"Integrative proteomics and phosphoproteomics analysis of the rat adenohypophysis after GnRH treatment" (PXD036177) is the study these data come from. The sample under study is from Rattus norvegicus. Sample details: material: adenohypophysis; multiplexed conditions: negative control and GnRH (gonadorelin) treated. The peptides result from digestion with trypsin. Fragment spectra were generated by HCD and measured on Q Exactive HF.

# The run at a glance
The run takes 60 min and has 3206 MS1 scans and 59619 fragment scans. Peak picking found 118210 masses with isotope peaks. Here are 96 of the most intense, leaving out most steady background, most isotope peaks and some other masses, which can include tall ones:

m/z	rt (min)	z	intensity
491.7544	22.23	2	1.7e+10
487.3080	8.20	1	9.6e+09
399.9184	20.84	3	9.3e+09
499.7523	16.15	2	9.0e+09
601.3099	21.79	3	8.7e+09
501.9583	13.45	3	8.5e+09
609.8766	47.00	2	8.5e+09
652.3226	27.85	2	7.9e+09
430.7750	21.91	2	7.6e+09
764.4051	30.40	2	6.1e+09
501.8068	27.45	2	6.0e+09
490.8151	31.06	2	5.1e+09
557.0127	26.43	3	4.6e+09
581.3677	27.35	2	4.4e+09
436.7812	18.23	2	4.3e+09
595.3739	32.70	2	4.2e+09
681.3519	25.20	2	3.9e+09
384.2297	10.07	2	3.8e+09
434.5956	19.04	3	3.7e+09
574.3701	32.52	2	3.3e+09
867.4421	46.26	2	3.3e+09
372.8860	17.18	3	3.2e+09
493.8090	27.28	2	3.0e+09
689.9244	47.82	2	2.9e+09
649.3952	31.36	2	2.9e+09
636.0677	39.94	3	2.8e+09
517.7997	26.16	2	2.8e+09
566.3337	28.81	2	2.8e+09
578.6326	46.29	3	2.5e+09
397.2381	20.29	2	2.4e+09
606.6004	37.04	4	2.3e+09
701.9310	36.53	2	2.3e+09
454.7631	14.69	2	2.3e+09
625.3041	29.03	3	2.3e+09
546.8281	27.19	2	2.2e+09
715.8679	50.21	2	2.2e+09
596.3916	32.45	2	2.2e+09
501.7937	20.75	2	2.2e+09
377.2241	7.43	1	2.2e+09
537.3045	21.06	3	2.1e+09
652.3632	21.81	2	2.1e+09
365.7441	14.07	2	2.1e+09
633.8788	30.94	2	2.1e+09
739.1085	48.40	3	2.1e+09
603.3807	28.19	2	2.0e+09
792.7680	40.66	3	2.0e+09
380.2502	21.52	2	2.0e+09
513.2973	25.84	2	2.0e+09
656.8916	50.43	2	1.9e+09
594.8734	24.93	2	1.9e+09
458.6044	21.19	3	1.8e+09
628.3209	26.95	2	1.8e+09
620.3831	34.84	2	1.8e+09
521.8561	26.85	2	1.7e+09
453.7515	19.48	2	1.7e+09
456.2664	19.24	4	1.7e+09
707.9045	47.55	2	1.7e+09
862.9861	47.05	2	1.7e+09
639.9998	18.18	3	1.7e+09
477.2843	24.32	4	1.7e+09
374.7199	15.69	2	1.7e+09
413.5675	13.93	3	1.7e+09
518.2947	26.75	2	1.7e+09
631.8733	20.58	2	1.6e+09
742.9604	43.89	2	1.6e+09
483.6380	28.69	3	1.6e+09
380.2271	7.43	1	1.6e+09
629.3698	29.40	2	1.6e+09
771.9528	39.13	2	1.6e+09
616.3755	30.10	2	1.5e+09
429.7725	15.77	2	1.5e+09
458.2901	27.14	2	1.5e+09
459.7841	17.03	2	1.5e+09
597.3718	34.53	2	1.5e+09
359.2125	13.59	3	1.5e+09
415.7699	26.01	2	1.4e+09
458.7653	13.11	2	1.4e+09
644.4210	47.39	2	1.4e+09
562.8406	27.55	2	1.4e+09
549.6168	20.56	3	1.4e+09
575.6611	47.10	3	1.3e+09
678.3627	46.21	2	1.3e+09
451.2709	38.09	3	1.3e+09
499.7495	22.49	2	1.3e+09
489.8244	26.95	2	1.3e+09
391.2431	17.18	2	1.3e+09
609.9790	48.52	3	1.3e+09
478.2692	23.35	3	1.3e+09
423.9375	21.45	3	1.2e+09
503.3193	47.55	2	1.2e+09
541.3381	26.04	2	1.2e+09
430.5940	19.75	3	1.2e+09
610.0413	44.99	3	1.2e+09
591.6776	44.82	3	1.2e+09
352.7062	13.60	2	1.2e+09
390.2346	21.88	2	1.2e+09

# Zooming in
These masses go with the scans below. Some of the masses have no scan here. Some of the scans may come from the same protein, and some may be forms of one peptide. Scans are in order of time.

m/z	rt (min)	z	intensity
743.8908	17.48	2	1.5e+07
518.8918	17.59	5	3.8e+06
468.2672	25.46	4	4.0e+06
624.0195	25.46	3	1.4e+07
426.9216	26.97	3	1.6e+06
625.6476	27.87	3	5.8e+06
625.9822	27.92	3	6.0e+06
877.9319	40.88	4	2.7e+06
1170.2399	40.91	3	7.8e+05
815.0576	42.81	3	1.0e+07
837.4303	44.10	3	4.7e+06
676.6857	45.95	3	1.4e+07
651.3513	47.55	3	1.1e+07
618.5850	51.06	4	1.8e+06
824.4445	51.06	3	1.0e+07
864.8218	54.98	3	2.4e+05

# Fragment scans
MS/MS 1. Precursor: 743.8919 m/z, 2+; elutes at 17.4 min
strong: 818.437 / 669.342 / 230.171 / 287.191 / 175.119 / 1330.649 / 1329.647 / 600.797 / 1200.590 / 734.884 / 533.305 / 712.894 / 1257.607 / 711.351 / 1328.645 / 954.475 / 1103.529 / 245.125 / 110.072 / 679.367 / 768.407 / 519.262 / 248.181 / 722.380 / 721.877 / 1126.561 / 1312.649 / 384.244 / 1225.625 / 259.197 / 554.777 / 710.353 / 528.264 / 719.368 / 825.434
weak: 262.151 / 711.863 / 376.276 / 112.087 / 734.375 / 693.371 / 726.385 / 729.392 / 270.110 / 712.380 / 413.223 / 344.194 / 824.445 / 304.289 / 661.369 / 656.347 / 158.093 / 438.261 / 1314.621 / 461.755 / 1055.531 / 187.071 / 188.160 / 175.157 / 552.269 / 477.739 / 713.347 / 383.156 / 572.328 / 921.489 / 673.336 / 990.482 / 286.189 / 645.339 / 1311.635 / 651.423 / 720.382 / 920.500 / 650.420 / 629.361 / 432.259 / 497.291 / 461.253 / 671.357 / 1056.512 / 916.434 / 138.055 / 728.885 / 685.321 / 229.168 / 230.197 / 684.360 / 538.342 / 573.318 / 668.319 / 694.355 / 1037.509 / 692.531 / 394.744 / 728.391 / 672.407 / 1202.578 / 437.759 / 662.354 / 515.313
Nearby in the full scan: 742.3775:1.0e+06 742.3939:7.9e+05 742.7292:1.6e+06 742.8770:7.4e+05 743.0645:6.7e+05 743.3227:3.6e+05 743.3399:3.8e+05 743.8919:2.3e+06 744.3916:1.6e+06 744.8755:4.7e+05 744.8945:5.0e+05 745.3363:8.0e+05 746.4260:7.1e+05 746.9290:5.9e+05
Identified fragments:
m/z 175.12: y1 +R
m/z 262.15: y2 +S
m/z 432.26: y4 +AV
m/z 533.31: y5 +T
m/z 662.35: y6 +E
m/z 719.37: y7 +G
m/z 818.44: y8 +V
m/z 990.48: y10 +GD
m/z 1103.53: y11 +P[+15.9949]
m/z 552.27: y11^2
m/z 1200.59: y12 +P
m/z 600.80: y12^2
m/z 287.19: b1 +[+229.1629]-G
m/z 384.24: b2 +P
m/z 497.29: b3 +P[+15.9949]
m/z 669.34: b5 +GD
m/z 768.41: b6 +V
m/z 825.43: b7 +G
m/z 954.48: b8 +E
m/z 1055.53: b9 +T
m/z 1126.56: b10 +A
m/z 1225.63: b11 +V
m/z 1312.65: b12 +S
m/z 158.09: y1-17
m/z 245.13: y2-17
m/z 344.19: y3-17
m/z 916.43: y9-17
m/z 1037.51: b9-18
m/z 259.20: a1
m/z 734.88: precursor-18^2
m/z 187.07: internal GE
m/z 383.16: internal PP[+15.9949]GD
m/z 112.09: imm R-17
m/z 230.17: intact tag
Best match: [+229.1629]-GPP[+15.9949]GDVGETAVSR (90%)
Protein: Collagen type IV alpha 4 chain (Col4a4, A0A8I6A9Z5)

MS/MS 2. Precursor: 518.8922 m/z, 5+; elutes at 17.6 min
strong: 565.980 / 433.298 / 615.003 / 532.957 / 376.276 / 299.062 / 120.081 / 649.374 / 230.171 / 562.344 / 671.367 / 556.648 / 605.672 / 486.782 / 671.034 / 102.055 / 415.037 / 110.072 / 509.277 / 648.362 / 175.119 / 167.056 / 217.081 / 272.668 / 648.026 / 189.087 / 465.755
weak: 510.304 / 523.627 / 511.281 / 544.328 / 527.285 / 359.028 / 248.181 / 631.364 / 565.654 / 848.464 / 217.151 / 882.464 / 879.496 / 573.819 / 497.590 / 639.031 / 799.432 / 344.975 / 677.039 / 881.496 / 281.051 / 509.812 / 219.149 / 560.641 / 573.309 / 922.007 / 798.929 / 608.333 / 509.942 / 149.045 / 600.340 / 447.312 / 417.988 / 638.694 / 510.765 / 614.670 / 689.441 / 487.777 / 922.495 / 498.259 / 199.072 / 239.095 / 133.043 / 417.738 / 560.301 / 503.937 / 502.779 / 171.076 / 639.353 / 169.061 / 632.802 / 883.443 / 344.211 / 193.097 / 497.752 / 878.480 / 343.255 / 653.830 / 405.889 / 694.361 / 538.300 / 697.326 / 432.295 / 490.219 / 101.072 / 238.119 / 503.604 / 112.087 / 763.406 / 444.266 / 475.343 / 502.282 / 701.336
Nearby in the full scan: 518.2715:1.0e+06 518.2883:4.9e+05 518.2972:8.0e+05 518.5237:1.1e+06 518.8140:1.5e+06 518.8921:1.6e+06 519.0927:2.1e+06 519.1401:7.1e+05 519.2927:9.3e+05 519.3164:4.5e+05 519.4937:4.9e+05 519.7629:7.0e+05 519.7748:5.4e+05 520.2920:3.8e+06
Identified fragments:
m/z 376.28: y1 +K[+229.1629]
m/z 433.30: y2 +G
m/z 217.15: y2^2
m/z 562.34: y3 +E
m/z 649.37: y4 +S
m/z 614.67: y15^3
m/z 878.48: b5
m/z 763.41: b11^2
m/z 509.28: b11^3
m/z 798.93: b12^2 +A
m/z 532.96: b12^3
m/z 848.46: b13^2 +V
m/z 565.98: b13^3
m/z 922.01: b14^2 +F
m/z 615.00: b14^3
m/z 648.03: b15^3 +V
m/z 677.04: b16^3 +S
m/z 544.33: y3-18
m/z 272.67: y3-18^2
m/z 631.36: y4-18
m/z 648.36: precursor^4
m/z 189.09: internal SE-28
m/z 199.07: internal SE-18
m/z 217.08: internal SE
m/z 102.06: imm E
m/z 110.07: imm H
m/z 112.09: imm R-17
m/z 120.08: imm F
m/z 230.17: intact tag
m/z 799.43: b12^2 iso1
Best match: [+229.1629]-ERPHEGTRPVHAVFVSEGK[+229.1629] (99%)
Protein: Coronin-1A (Coro1a, Q91ZN1)

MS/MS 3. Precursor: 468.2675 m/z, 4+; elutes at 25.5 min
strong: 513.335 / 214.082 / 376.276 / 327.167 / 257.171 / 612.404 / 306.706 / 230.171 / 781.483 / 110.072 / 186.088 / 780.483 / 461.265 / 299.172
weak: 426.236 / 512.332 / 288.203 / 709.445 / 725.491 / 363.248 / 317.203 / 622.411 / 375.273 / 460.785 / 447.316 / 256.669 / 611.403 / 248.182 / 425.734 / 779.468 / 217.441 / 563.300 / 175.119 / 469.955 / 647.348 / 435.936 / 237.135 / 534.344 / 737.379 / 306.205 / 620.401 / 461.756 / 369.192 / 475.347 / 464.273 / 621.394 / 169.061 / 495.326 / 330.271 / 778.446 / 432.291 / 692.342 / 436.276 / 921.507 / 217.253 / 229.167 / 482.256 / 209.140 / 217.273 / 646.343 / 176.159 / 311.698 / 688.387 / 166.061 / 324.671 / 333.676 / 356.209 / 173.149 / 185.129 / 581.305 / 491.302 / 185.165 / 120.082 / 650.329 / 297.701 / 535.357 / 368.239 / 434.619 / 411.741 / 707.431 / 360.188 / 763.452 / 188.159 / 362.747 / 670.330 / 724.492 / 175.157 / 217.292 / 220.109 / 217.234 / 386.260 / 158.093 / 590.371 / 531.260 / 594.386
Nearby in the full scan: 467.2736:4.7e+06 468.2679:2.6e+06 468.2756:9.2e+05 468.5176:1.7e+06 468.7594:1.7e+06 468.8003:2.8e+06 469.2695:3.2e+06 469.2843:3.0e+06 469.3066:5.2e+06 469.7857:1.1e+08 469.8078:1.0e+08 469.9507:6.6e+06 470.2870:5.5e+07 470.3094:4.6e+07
Identified fragments:
m/z 376.28: y1 +K[+229.1629]
m/z 447.32: y2 +A
m/z 534.34: y3 +S
m/z 482.26: b2 +[+229.1629]-HD
m/z 333.68: b4^2 +PS
m/z 737.38: b5 +A
m/z 369.19: b5^2
m/z 425.73: b6^2 +I
m/z 921.51: b7 +A
m/z 324.67: b4-18^2
m/z 360.19: b5-18^2
m/z 110.07: imm H
m/z 230.17: intact tag
Best match: [+229.1629]-HDPSAIAIAGSSSAK[+229.1629] (90%)
Protein: Nucleoporin 160 (Nup160, D3ZBL6)

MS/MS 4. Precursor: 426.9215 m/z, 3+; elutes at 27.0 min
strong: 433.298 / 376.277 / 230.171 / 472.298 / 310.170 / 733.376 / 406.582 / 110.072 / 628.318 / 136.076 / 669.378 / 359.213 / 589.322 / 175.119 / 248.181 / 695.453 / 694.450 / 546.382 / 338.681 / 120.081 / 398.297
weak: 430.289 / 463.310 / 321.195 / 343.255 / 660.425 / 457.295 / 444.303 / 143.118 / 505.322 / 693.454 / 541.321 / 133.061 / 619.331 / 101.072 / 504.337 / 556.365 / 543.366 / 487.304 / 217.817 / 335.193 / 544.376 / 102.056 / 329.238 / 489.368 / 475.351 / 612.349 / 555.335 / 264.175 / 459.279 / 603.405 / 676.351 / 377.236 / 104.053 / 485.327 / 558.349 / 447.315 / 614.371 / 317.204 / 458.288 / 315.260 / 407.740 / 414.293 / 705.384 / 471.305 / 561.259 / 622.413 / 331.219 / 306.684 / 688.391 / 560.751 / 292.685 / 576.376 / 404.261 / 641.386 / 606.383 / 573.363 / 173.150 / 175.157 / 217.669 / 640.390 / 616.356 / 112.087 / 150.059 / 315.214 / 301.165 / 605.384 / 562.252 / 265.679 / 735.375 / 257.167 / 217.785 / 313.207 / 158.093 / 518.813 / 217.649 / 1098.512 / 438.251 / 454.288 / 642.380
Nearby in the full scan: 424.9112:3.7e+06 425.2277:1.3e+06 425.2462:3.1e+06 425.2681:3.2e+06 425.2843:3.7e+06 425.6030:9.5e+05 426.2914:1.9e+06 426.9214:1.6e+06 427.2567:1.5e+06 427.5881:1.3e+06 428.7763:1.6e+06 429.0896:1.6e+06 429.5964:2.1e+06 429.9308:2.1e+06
Identified fragments:
m/z 376.28: y1 +K[+229.1629]
m/z 433.30: y2 +G
m/z 546.38: y3 +I
m/z 603.41: y4 +G
m/z 660.43: y5 +G
m/z 359.21: b1 +[+229.1629]-E
m/z 472.30: b2 +L
m/z 619.33: b3 +M[+15.9949]
m/z 676.35: b4 +G
m/z 733.38: b5 +G
m/z 454.29: b2-18
m/z 555.34: b3-64
m/z 669.38: b5-64
m/z 331.22: a1
m/z 444.30: a2
m/z 705.38: a5
m/z 102.06: imm E
m/z 104.05: imm M
m/z 230.17: intact tag
Best match: [+229.1629]-ELM[+15.9949]GGIGK[+229.1629] (99%)
Protein: Reactive oxygen species modulator 1 (Romo1, A6KI91)

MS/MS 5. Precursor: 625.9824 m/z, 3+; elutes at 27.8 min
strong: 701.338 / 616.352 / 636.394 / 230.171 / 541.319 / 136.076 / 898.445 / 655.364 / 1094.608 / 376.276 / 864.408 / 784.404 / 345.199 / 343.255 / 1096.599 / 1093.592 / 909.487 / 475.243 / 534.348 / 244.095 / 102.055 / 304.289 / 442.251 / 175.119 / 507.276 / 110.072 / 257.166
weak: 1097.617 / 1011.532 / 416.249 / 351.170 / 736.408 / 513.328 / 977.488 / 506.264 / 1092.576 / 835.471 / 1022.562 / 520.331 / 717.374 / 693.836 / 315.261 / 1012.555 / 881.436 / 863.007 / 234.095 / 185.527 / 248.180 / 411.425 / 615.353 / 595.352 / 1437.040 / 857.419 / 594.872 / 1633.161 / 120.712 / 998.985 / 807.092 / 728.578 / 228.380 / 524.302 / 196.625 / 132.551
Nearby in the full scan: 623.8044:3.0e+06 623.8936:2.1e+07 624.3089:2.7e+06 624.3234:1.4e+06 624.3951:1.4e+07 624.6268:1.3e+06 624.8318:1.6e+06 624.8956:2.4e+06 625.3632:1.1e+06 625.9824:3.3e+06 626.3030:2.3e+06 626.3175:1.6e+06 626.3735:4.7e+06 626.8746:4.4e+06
Identified fragments:
m/z 175.12: y1 +R
m/z 475.24: y3 +HY
m/z 701.34: y5 +PE
m/z 351.17: y5^2
m/z 864.41: y6 +Y
m/z 977.49: y7 +L
m/z 345.20: b1 +[+229.1629]-D
m/z 442.25: b2 +P
m/z 541.32: b3 +V
m/z 655.36: b4 +N
m/z 784.40: b5 +E
m/z 898.45: b6 +N
m/z 1011.53: b7 +L
m/z 513.33: a3
m/z 244.10: internal NE
m/z 102.06: imm E
m/z 110.07: imm H
m/z 136.08: imm Y
m/z 230.17: intact tag
Best match: [+229.1629]-DPVNENLYPEHYR with an M+1 precursor (99%)
Protein: DNA (cytosine-5)-methyltransferase (Dnmt1, F1LQT9)

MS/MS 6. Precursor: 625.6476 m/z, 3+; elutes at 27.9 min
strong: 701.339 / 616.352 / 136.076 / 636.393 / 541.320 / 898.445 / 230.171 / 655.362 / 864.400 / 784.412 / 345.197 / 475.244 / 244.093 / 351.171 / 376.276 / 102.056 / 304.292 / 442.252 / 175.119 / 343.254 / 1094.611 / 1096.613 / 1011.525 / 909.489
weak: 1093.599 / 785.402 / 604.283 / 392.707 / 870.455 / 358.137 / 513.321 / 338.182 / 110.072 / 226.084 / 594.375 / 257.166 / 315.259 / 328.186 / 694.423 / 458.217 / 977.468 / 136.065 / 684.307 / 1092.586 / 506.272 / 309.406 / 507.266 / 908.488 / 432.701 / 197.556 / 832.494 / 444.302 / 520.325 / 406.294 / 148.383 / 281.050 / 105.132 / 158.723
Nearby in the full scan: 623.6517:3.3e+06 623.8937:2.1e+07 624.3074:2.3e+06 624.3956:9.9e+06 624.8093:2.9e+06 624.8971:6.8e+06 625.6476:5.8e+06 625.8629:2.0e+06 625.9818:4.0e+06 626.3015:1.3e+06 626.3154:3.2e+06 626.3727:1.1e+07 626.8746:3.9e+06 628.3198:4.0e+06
Identified fragments:
m/z 175.12: y1 +R
m/z 338.18: y2 +Y
m/z 475.24: y3 +H
m/z 604.28: y4 +E
m/z 701.34: y5 +P
m/z 351.17: y5^2
m/z 864.40: y6 +Y
m/z 432.70: y6^2
m/z 977.47: y7 +L
m/z 345.20: b1 +[+229.1629]-D
m/z 442.25: b2 +P
m/z 541.32: b3 +V
m/z 655.36: b4 +N
m/z 784.41: b5 +E
m/z 898.45: b6 +N
m/z 1011.53: b7 +L
m/z 458.22: y3-17
m/z 684.31: y5-17
m/z 513.32: a3
m/z 870.46: a6
m/z 226.08: internal NE-18
m/z 244.09: internal NE
m/z 358.14: internal NEN
m/z 102.06: imm E
m/z 110.07: imm H
m/z 136.08: imm Y
m/z 230.17: intact tag
Best match: [+229.1629]-DPVNENLYPEHYR (99%)
Protein: DNA (cytosine-5)-methyltransferase (Dnmt1, F1LQT9)

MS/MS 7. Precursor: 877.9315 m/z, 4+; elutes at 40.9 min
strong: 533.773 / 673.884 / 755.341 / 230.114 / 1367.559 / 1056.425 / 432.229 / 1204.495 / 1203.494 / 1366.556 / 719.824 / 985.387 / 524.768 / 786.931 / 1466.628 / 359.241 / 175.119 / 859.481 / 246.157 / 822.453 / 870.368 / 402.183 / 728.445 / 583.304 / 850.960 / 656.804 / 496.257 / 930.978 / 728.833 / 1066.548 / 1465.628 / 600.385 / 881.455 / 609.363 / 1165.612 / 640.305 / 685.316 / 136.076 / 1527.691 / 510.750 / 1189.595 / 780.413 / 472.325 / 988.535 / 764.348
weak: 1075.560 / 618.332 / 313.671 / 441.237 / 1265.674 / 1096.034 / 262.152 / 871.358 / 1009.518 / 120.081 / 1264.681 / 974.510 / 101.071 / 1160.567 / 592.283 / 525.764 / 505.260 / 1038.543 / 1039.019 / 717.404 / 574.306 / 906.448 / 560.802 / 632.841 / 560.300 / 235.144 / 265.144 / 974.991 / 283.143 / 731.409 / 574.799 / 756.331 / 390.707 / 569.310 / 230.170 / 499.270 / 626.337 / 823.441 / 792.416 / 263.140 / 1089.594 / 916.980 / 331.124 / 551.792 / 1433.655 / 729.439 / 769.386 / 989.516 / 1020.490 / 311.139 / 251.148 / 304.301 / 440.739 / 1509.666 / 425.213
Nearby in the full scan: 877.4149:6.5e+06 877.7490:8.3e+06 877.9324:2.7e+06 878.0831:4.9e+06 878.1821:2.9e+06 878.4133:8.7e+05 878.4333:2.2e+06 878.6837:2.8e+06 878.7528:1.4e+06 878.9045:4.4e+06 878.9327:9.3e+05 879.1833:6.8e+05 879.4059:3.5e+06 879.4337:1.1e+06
Identified fragments:
m/z 175.12: y1 +R
m/z 246.16: y2 +A
m/z 359.24: y3 +L
m/z 472.33: y4 +I
m/z 600.39: y5 +Q
m/z 728.45: y6 +Q
m/z 859.48: y7 +M
m/z 988.54: y8 +E
m/z 1075.56: y9 +S
m/z 1189.60: y10 +N
m/z 432.23: b2 +[+229.1629]-SD
m/z 618.33: b4 +SV
m/z 731.41: b5 +I
m/z 609.36: b7^2 +EK[+229.1629]
m/z 673.88: b8^2 +E
m/z 786.93: b10^2 +PE
m/z 822.45: b11^2 +A
m/z 850.96: b12^2 +G
m/z 930.98: b13^2 +C[+57.0215]
m/z 1096.03: b16^2 +SQD
m/z 1160.57: b17^2 +E
m/z 331.12: internal SQD
m/z 729.44: internal IEK[+229.1629]E
m/z 101.07: imm Q
m/z 230.17: intact tag
Best match: [+229.1629]-SDSVIEK[+229.1629]EPEAGC[+57.0215]SQDENSEMQQILAR (99%)
Protein: Nucleolar GTP-binding protein 2 (Gnl2, F7ENI9)
Likely interfering peptide: [+229.1629]-DSPPPGTQGVVYFADDDNTYSR (3+), giving y2 262.15, y3 425.21, b4 626.34, y5 640.31, b6 780.41, b7 881.46, y8 985.39, b8 1009.52, y9 1056.43, b10 1165.61, y10 1203.49, b11 1264.68, y11 1366.56, y12 1465.63

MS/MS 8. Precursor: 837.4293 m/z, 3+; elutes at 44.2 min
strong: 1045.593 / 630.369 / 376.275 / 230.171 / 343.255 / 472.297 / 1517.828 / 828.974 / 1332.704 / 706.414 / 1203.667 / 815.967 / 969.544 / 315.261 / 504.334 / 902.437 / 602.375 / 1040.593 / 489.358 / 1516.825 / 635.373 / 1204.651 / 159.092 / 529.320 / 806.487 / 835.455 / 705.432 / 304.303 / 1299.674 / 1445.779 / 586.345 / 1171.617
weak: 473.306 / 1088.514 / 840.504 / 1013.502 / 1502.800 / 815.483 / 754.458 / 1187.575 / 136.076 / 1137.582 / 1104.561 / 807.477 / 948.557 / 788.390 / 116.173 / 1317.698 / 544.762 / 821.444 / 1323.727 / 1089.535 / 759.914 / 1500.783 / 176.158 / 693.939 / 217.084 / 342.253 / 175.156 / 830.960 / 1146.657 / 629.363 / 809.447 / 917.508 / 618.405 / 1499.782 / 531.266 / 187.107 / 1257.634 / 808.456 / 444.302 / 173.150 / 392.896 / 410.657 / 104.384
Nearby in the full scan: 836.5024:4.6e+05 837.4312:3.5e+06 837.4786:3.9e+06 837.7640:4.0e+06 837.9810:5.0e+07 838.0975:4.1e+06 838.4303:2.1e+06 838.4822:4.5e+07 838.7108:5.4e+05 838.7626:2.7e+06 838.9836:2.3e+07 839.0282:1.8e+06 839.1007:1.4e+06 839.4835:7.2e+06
Identified fragments:
m/z 376.28: y1 +K[+229.1629]
m/z 489.36: y2 +I
m/z 618.41: y3 +E
m/z 705.43: y4 +S
m/z 806.49: y5 +T
m/z 1137.58: y8 +DSE
m/z 788.39: b5
m/z 902.44: b6 +N
m/z 1088.51: b7 +W
m/z 1187.58: b8 +V
m/z 917.51: y6-18
m/z 159.09: imm W
m/z 230.17: intact tag
Best match: [+229.1629]-VQDTDNWVSVDSETSEIK[+229.1629] (99%)
Protein: Desmoglein 2 (Dsg2, A0A8I6AG90)
Likely interfering peptide: [+229.1629]-IEGTPLEAMQK[+229.1629] (2+), giving b2 472.30, y2 504.33, b3 529.32, y3 635.37, y4 706.41, y5 835.46, b6 840.50, b7 969.54, y7 1045.59, b9 1171.62, b10 1299.67, y10 1332.70

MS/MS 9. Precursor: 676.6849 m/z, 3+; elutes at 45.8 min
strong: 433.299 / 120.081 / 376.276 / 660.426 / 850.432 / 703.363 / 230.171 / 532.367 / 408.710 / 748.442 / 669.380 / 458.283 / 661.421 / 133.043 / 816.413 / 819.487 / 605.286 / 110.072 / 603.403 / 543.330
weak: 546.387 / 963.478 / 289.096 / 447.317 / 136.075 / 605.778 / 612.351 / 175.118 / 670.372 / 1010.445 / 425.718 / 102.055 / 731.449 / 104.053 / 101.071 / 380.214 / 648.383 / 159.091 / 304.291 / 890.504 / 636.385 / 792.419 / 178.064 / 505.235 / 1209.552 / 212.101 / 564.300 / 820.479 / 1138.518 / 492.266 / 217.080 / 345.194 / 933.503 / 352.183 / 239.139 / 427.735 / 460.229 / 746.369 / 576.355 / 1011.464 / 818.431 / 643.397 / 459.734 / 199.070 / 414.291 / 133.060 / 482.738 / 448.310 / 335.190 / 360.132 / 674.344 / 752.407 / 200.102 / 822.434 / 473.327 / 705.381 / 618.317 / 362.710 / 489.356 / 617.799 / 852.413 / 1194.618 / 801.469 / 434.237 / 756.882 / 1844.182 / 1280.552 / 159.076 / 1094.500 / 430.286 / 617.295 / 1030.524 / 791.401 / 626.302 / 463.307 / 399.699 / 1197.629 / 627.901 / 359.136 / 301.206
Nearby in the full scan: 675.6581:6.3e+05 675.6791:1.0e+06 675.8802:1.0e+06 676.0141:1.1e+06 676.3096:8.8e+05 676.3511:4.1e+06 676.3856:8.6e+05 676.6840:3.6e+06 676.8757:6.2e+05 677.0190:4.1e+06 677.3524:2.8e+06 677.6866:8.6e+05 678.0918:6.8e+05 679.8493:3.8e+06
Identified fragments:
m/z 376.28: y1 +K[+229.1629]
m/z 433.30: y2 +G
m/z 532.37: y3 +V
m/z 661.42: y4 +E
m/z 748.44: y5 +S
m/z 819.49: y6 +A
m/z 890.50: y7 +A
m/z 301.21: b1 +[+229.1629]-A
m/z 414.29: b2 +L
m/z 543.33: b3 +E
m/z 703.36: b4 +C[+57.0215]
m/z 850.43: b5 +F
m/z 1010.45: b6 +C[+57.0215]
m/z 1138.52: b7 +Q
m/z 1209.55: b8 +A
m/z 643.40: y4-18
m/z 801.47: y6-18
m/z 822.43: a5
m/z 159.08: internal AS
m/z 199.07: internal SE-18
m/z 200.10: internal QA
m/z 217.08: internal SE
m/z 289.10: internal C[+57.0215]Q
m/z 360.13: internal C[+57.0215]QA
m/z 101.07: imm Q
m/z 102.06: imm E
m/z 120.08: imm F
m/z 133.04: imm C(cam)
m/z 230.17: intact tag
Best match: [+229.1629]-ALEC[+57.0215]FC[+57.0215]QAASEVGK[+229.1629] (99%)
Protein: Nucleoporin 160 (Nup160, D3ZBL6)

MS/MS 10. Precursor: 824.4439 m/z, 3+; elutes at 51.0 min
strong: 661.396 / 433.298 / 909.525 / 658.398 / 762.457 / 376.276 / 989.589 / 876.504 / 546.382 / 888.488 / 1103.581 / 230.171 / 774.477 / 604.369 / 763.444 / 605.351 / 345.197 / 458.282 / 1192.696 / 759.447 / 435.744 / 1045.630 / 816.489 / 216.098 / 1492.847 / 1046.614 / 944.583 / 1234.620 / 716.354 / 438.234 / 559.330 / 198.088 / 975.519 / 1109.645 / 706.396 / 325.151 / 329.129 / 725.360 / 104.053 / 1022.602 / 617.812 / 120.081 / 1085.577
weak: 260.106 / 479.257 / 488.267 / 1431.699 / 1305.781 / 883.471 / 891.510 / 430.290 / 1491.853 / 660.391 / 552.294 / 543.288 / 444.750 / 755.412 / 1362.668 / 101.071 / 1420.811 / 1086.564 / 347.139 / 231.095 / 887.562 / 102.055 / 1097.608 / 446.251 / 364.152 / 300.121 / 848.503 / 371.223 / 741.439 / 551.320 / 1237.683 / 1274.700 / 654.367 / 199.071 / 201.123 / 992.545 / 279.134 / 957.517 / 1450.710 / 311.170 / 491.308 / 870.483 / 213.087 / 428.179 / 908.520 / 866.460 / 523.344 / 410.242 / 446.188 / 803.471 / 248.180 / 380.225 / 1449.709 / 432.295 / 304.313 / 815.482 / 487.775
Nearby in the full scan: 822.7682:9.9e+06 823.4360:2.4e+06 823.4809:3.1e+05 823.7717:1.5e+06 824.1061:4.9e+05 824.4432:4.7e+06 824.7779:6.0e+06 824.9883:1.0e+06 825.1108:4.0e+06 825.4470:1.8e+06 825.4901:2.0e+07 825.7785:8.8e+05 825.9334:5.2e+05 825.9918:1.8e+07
Identified fragments:
m/z 376.28: y1 +K[+229.1629]
m/z 433.30: y2 +G
m/z 546.38: y3 +I
m/z 762.46: y5 +TD
m/z 909.53: y6 +F
m/z 1022.60: y7 +I
m/z 1109.65: y8 +S
m/z 559.33: b3 +[+229.1629]-SEL
m/z 658.40: b4 +V
m/z 759.45: b5 +T
m/z 888.49: b6 +E
m/z 975.52: b7 +S
m/z 1103.58: b8 +Q
m/z 1234.62: b9 +M
m/z 1362.67: b10 +Q
m/z 1449.71: b11 +S
m/z 891.51: y6-18
m/z 741.44: b5-18
m/z 870.48: b6-18
m/z 957.52: b7-18
m/z 1085.58: b8-18
m/z 1431.70: b11-18
m/z 198.09: internal SQ-18
m/z 201.12: internal VT
m/z 216.10: internal SQ
m/z 260.11: internal QM
m/z 329.13: internal SQM-18
m/z 347.14: internal SQM
m/z 364.15: internal FTD
m/z 446.19: internal TESQ
m/z 101.07: imm Q
m/z 102.06: imm E
m/z 104.05: imm M
m/z 120.08: imm F
m/z 230.17: intact tag
m/z 1450.71: b11 iso1
Best match: [+229.1629]-SELVTESQMQSIFTDIGK[+229.1629] (99%)
Protein: Nucleoporin 160 (Nup160, D3ZBL6)

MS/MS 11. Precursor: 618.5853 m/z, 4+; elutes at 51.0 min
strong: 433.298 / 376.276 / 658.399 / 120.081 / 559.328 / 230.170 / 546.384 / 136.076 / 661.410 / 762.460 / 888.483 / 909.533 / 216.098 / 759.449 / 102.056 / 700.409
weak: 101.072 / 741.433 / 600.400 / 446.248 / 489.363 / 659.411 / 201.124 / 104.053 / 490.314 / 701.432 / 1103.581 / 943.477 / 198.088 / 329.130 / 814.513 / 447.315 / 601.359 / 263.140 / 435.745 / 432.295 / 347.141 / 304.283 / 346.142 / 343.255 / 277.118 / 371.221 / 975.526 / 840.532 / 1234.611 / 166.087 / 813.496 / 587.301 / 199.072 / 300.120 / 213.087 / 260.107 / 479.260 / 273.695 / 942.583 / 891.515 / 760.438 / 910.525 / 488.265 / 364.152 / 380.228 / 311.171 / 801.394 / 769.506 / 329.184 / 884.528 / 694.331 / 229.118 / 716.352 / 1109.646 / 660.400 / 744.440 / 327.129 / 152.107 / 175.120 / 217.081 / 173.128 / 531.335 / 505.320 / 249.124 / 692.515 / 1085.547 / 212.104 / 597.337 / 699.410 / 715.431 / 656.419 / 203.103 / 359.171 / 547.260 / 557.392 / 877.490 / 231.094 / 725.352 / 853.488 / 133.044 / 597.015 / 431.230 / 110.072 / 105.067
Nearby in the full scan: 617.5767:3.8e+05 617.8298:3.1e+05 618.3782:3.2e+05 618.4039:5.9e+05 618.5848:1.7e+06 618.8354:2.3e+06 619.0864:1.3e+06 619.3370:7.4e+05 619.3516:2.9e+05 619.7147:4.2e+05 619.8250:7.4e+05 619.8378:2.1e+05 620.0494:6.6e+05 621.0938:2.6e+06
The same neutral mass as scan 10, in a different charge state and at about the same time. Shared peaks include that scan's b8, b9, y1, y2, y3, y5, y6 and y8.
Identified fragments:
m/z 376.28: y1 +K[+229.1629]
m/z 433.30: y2 +G
m/z 546.38: y3 +I
m/z 273.70: y3^2
m/z 661.41: y4 +D
m/z 762.46: y5 +T
m/z 909.53: y6 +F
m/z 1109.65: y8 +SI
m/z 446.25: b2 +[+229.1629]-SE
m/z 559.33: b3 +L
m/z 658.40: b4 +V
m/z 759.45: b5 +T
m/z 888.48: b6 +E
m/z 975.53: b7 +S
m/z 1103.58: b8 +Q
m/z 1234.61: b9 +M
m/z 744.44: y5-18
m/z 891.52: y6-18
m/z 741.43: b5-18
m/z 531.34: a3
m/z 173.13: internal VT-28
m/z 198.09: internal SQ-18
m/z 199.07: internal ES-18
m/z 201.12: internal VT
m/z 216.10: internal SQ
m/z 217.08: internal ES
m/z 229.12: internal DI
m/z 249.12: internal FT
m/z 260.11: internal QM
m/z 311.17: internal QSI-18
m/z 329.13: internal SQM-18
m/z 329.18: internal QSI
m/z 346.14: internal FTD-18
m/z 347.14: internal SQM
m/z 364.15: internal FTD
m/z 101.07: imm Q
m/z 102.06: imm E
m/z 104.05: imm M
m/z 120.08: imm F
m/z 230.17: intact tag
Best match: [+229.1629]-SELVTESQMQSIFTDIGK[+229.1629] (99%)
Protein: Nucleoporin 160 (Nup160, D3ZBL6)

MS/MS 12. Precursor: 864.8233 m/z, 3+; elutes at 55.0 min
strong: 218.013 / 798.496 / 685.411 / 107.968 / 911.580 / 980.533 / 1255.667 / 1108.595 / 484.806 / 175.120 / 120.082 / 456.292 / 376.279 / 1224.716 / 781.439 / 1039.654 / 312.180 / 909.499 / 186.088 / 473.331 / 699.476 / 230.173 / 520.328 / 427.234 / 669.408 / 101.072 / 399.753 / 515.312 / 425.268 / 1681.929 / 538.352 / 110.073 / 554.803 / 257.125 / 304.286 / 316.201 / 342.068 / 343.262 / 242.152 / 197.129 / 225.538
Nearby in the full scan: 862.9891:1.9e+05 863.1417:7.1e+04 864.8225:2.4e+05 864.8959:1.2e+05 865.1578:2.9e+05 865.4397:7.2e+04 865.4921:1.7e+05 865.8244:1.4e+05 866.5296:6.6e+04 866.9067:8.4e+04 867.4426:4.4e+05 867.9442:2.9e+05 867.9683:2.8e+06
Identified fragments:
m/z 175.12: y1 +R
m/z 312.18: y2 +H
m/z 425.27: y3 +L
m/z 538.35: y4 +L
m/z 781.44: y6 +QD
m/z 909.50: y7 +Q
m/z 980.53: y8 +A
m/z 1108.60: y9 +Q
m/z 554.80: y9^2
m/z 1255.67: y10 +F
m/z 343.26: b1 +[+229.1629]-L
m/z 515.31: b3 +GD
m/z 685.41: b5 +AV
m/z 798.50: b6 +I
m/z 911.58: b7 +L
m/z 1039.65: b9 +GA
m/z 1224.72: b11 +GQ
m/z 186.09: internal GQ
m/z 242.15: internal QL
m/z 257.13: internal QQ
m/z 101.07: imm Q
m/z 110.07: imm H
m/z 120.08: imm F
m/z 230.17: intact tag
Best match: [+229.1629]-LGDAVILGAGQLFQAQQDLLHR (99%)
Protein: Nucleoporin 160 (Nup160, D3ZBL6)

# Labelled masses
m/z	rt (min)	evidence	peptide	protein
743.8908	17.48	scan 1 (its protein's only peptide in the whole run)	[+229.1629]-GPP[+15.9949]GDVGETAVSR	Col4a4 (rests on one peptide)
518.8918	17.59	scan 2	[+229.1629]-ERPHEGTRPVHAVFVSEGK[+229.1629]	Coro1a
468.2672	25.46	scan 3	[+229.1629]-HDPSAIAIAGSSSAK[+229.1629]	Nup160
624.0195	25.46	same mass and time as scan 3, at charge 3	[+229.1629]-HDPSAIAIAGSSSAK[+229.1629]	Nup160
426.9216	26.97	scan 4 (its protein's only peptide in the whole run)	[+229.1629]-ELM[+15.9949]GGIGK[+229.1629]	Romo1 (rests on one peptide)
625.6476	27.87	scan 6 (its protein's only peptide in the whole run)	[+229.1629]-DPVNENLYPEHYR	Dnmt1 (rests on one peptide)
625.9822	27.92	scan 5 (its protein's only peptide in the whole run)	[+229.1629]-DPVNENLYPEHYR with an M+1 precursor	Dnmt1 (rests on one peptide)
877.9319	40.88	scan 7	[+229.1629]-SDSVIEK[+229.1629]EPEAGC[+57.0215]SQDENSEMQQILAR	Gnl2
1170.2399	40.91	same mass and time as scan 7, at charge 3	[+229.1629]-SDSVIEK[+229.1629]EPEAGC[+57.0215]SQDENSEMQQILAR	Gnl2
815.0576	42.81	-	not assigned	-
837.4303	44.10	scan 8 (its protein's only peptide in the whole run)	[+229.1629]-VQDTDNWVSVDSETSEIK[+229.1629]	Dsg2 (rests on one peptide)
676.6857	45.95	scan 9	[+229.1629]-ALEC[+57.0215]FC[+57.0215]QAASEVGK[+229.1629]	Nup160
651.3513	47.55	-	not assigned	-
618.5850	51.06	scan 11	[+229.1629]-SELVTESQMQSIFTDIGK[+229.1629]	Nup160
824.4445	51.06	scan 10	[+229.1629]-SELVTESQMQSIFTDIGK[+229.1629]	Nup160
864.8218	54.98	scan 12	[+229.1629]-LGDAVILGAGQLFQAQQDLLHR	Nup160

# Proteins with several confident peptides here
- Scans 3, 9, 10, 11 and 12: 4 peptides of Nucleoporin 160 (Nup160, D3ZBL6). These scans cover residues 141-158, 714-735, 896-909 and 1169-1183 of its 1406 residues.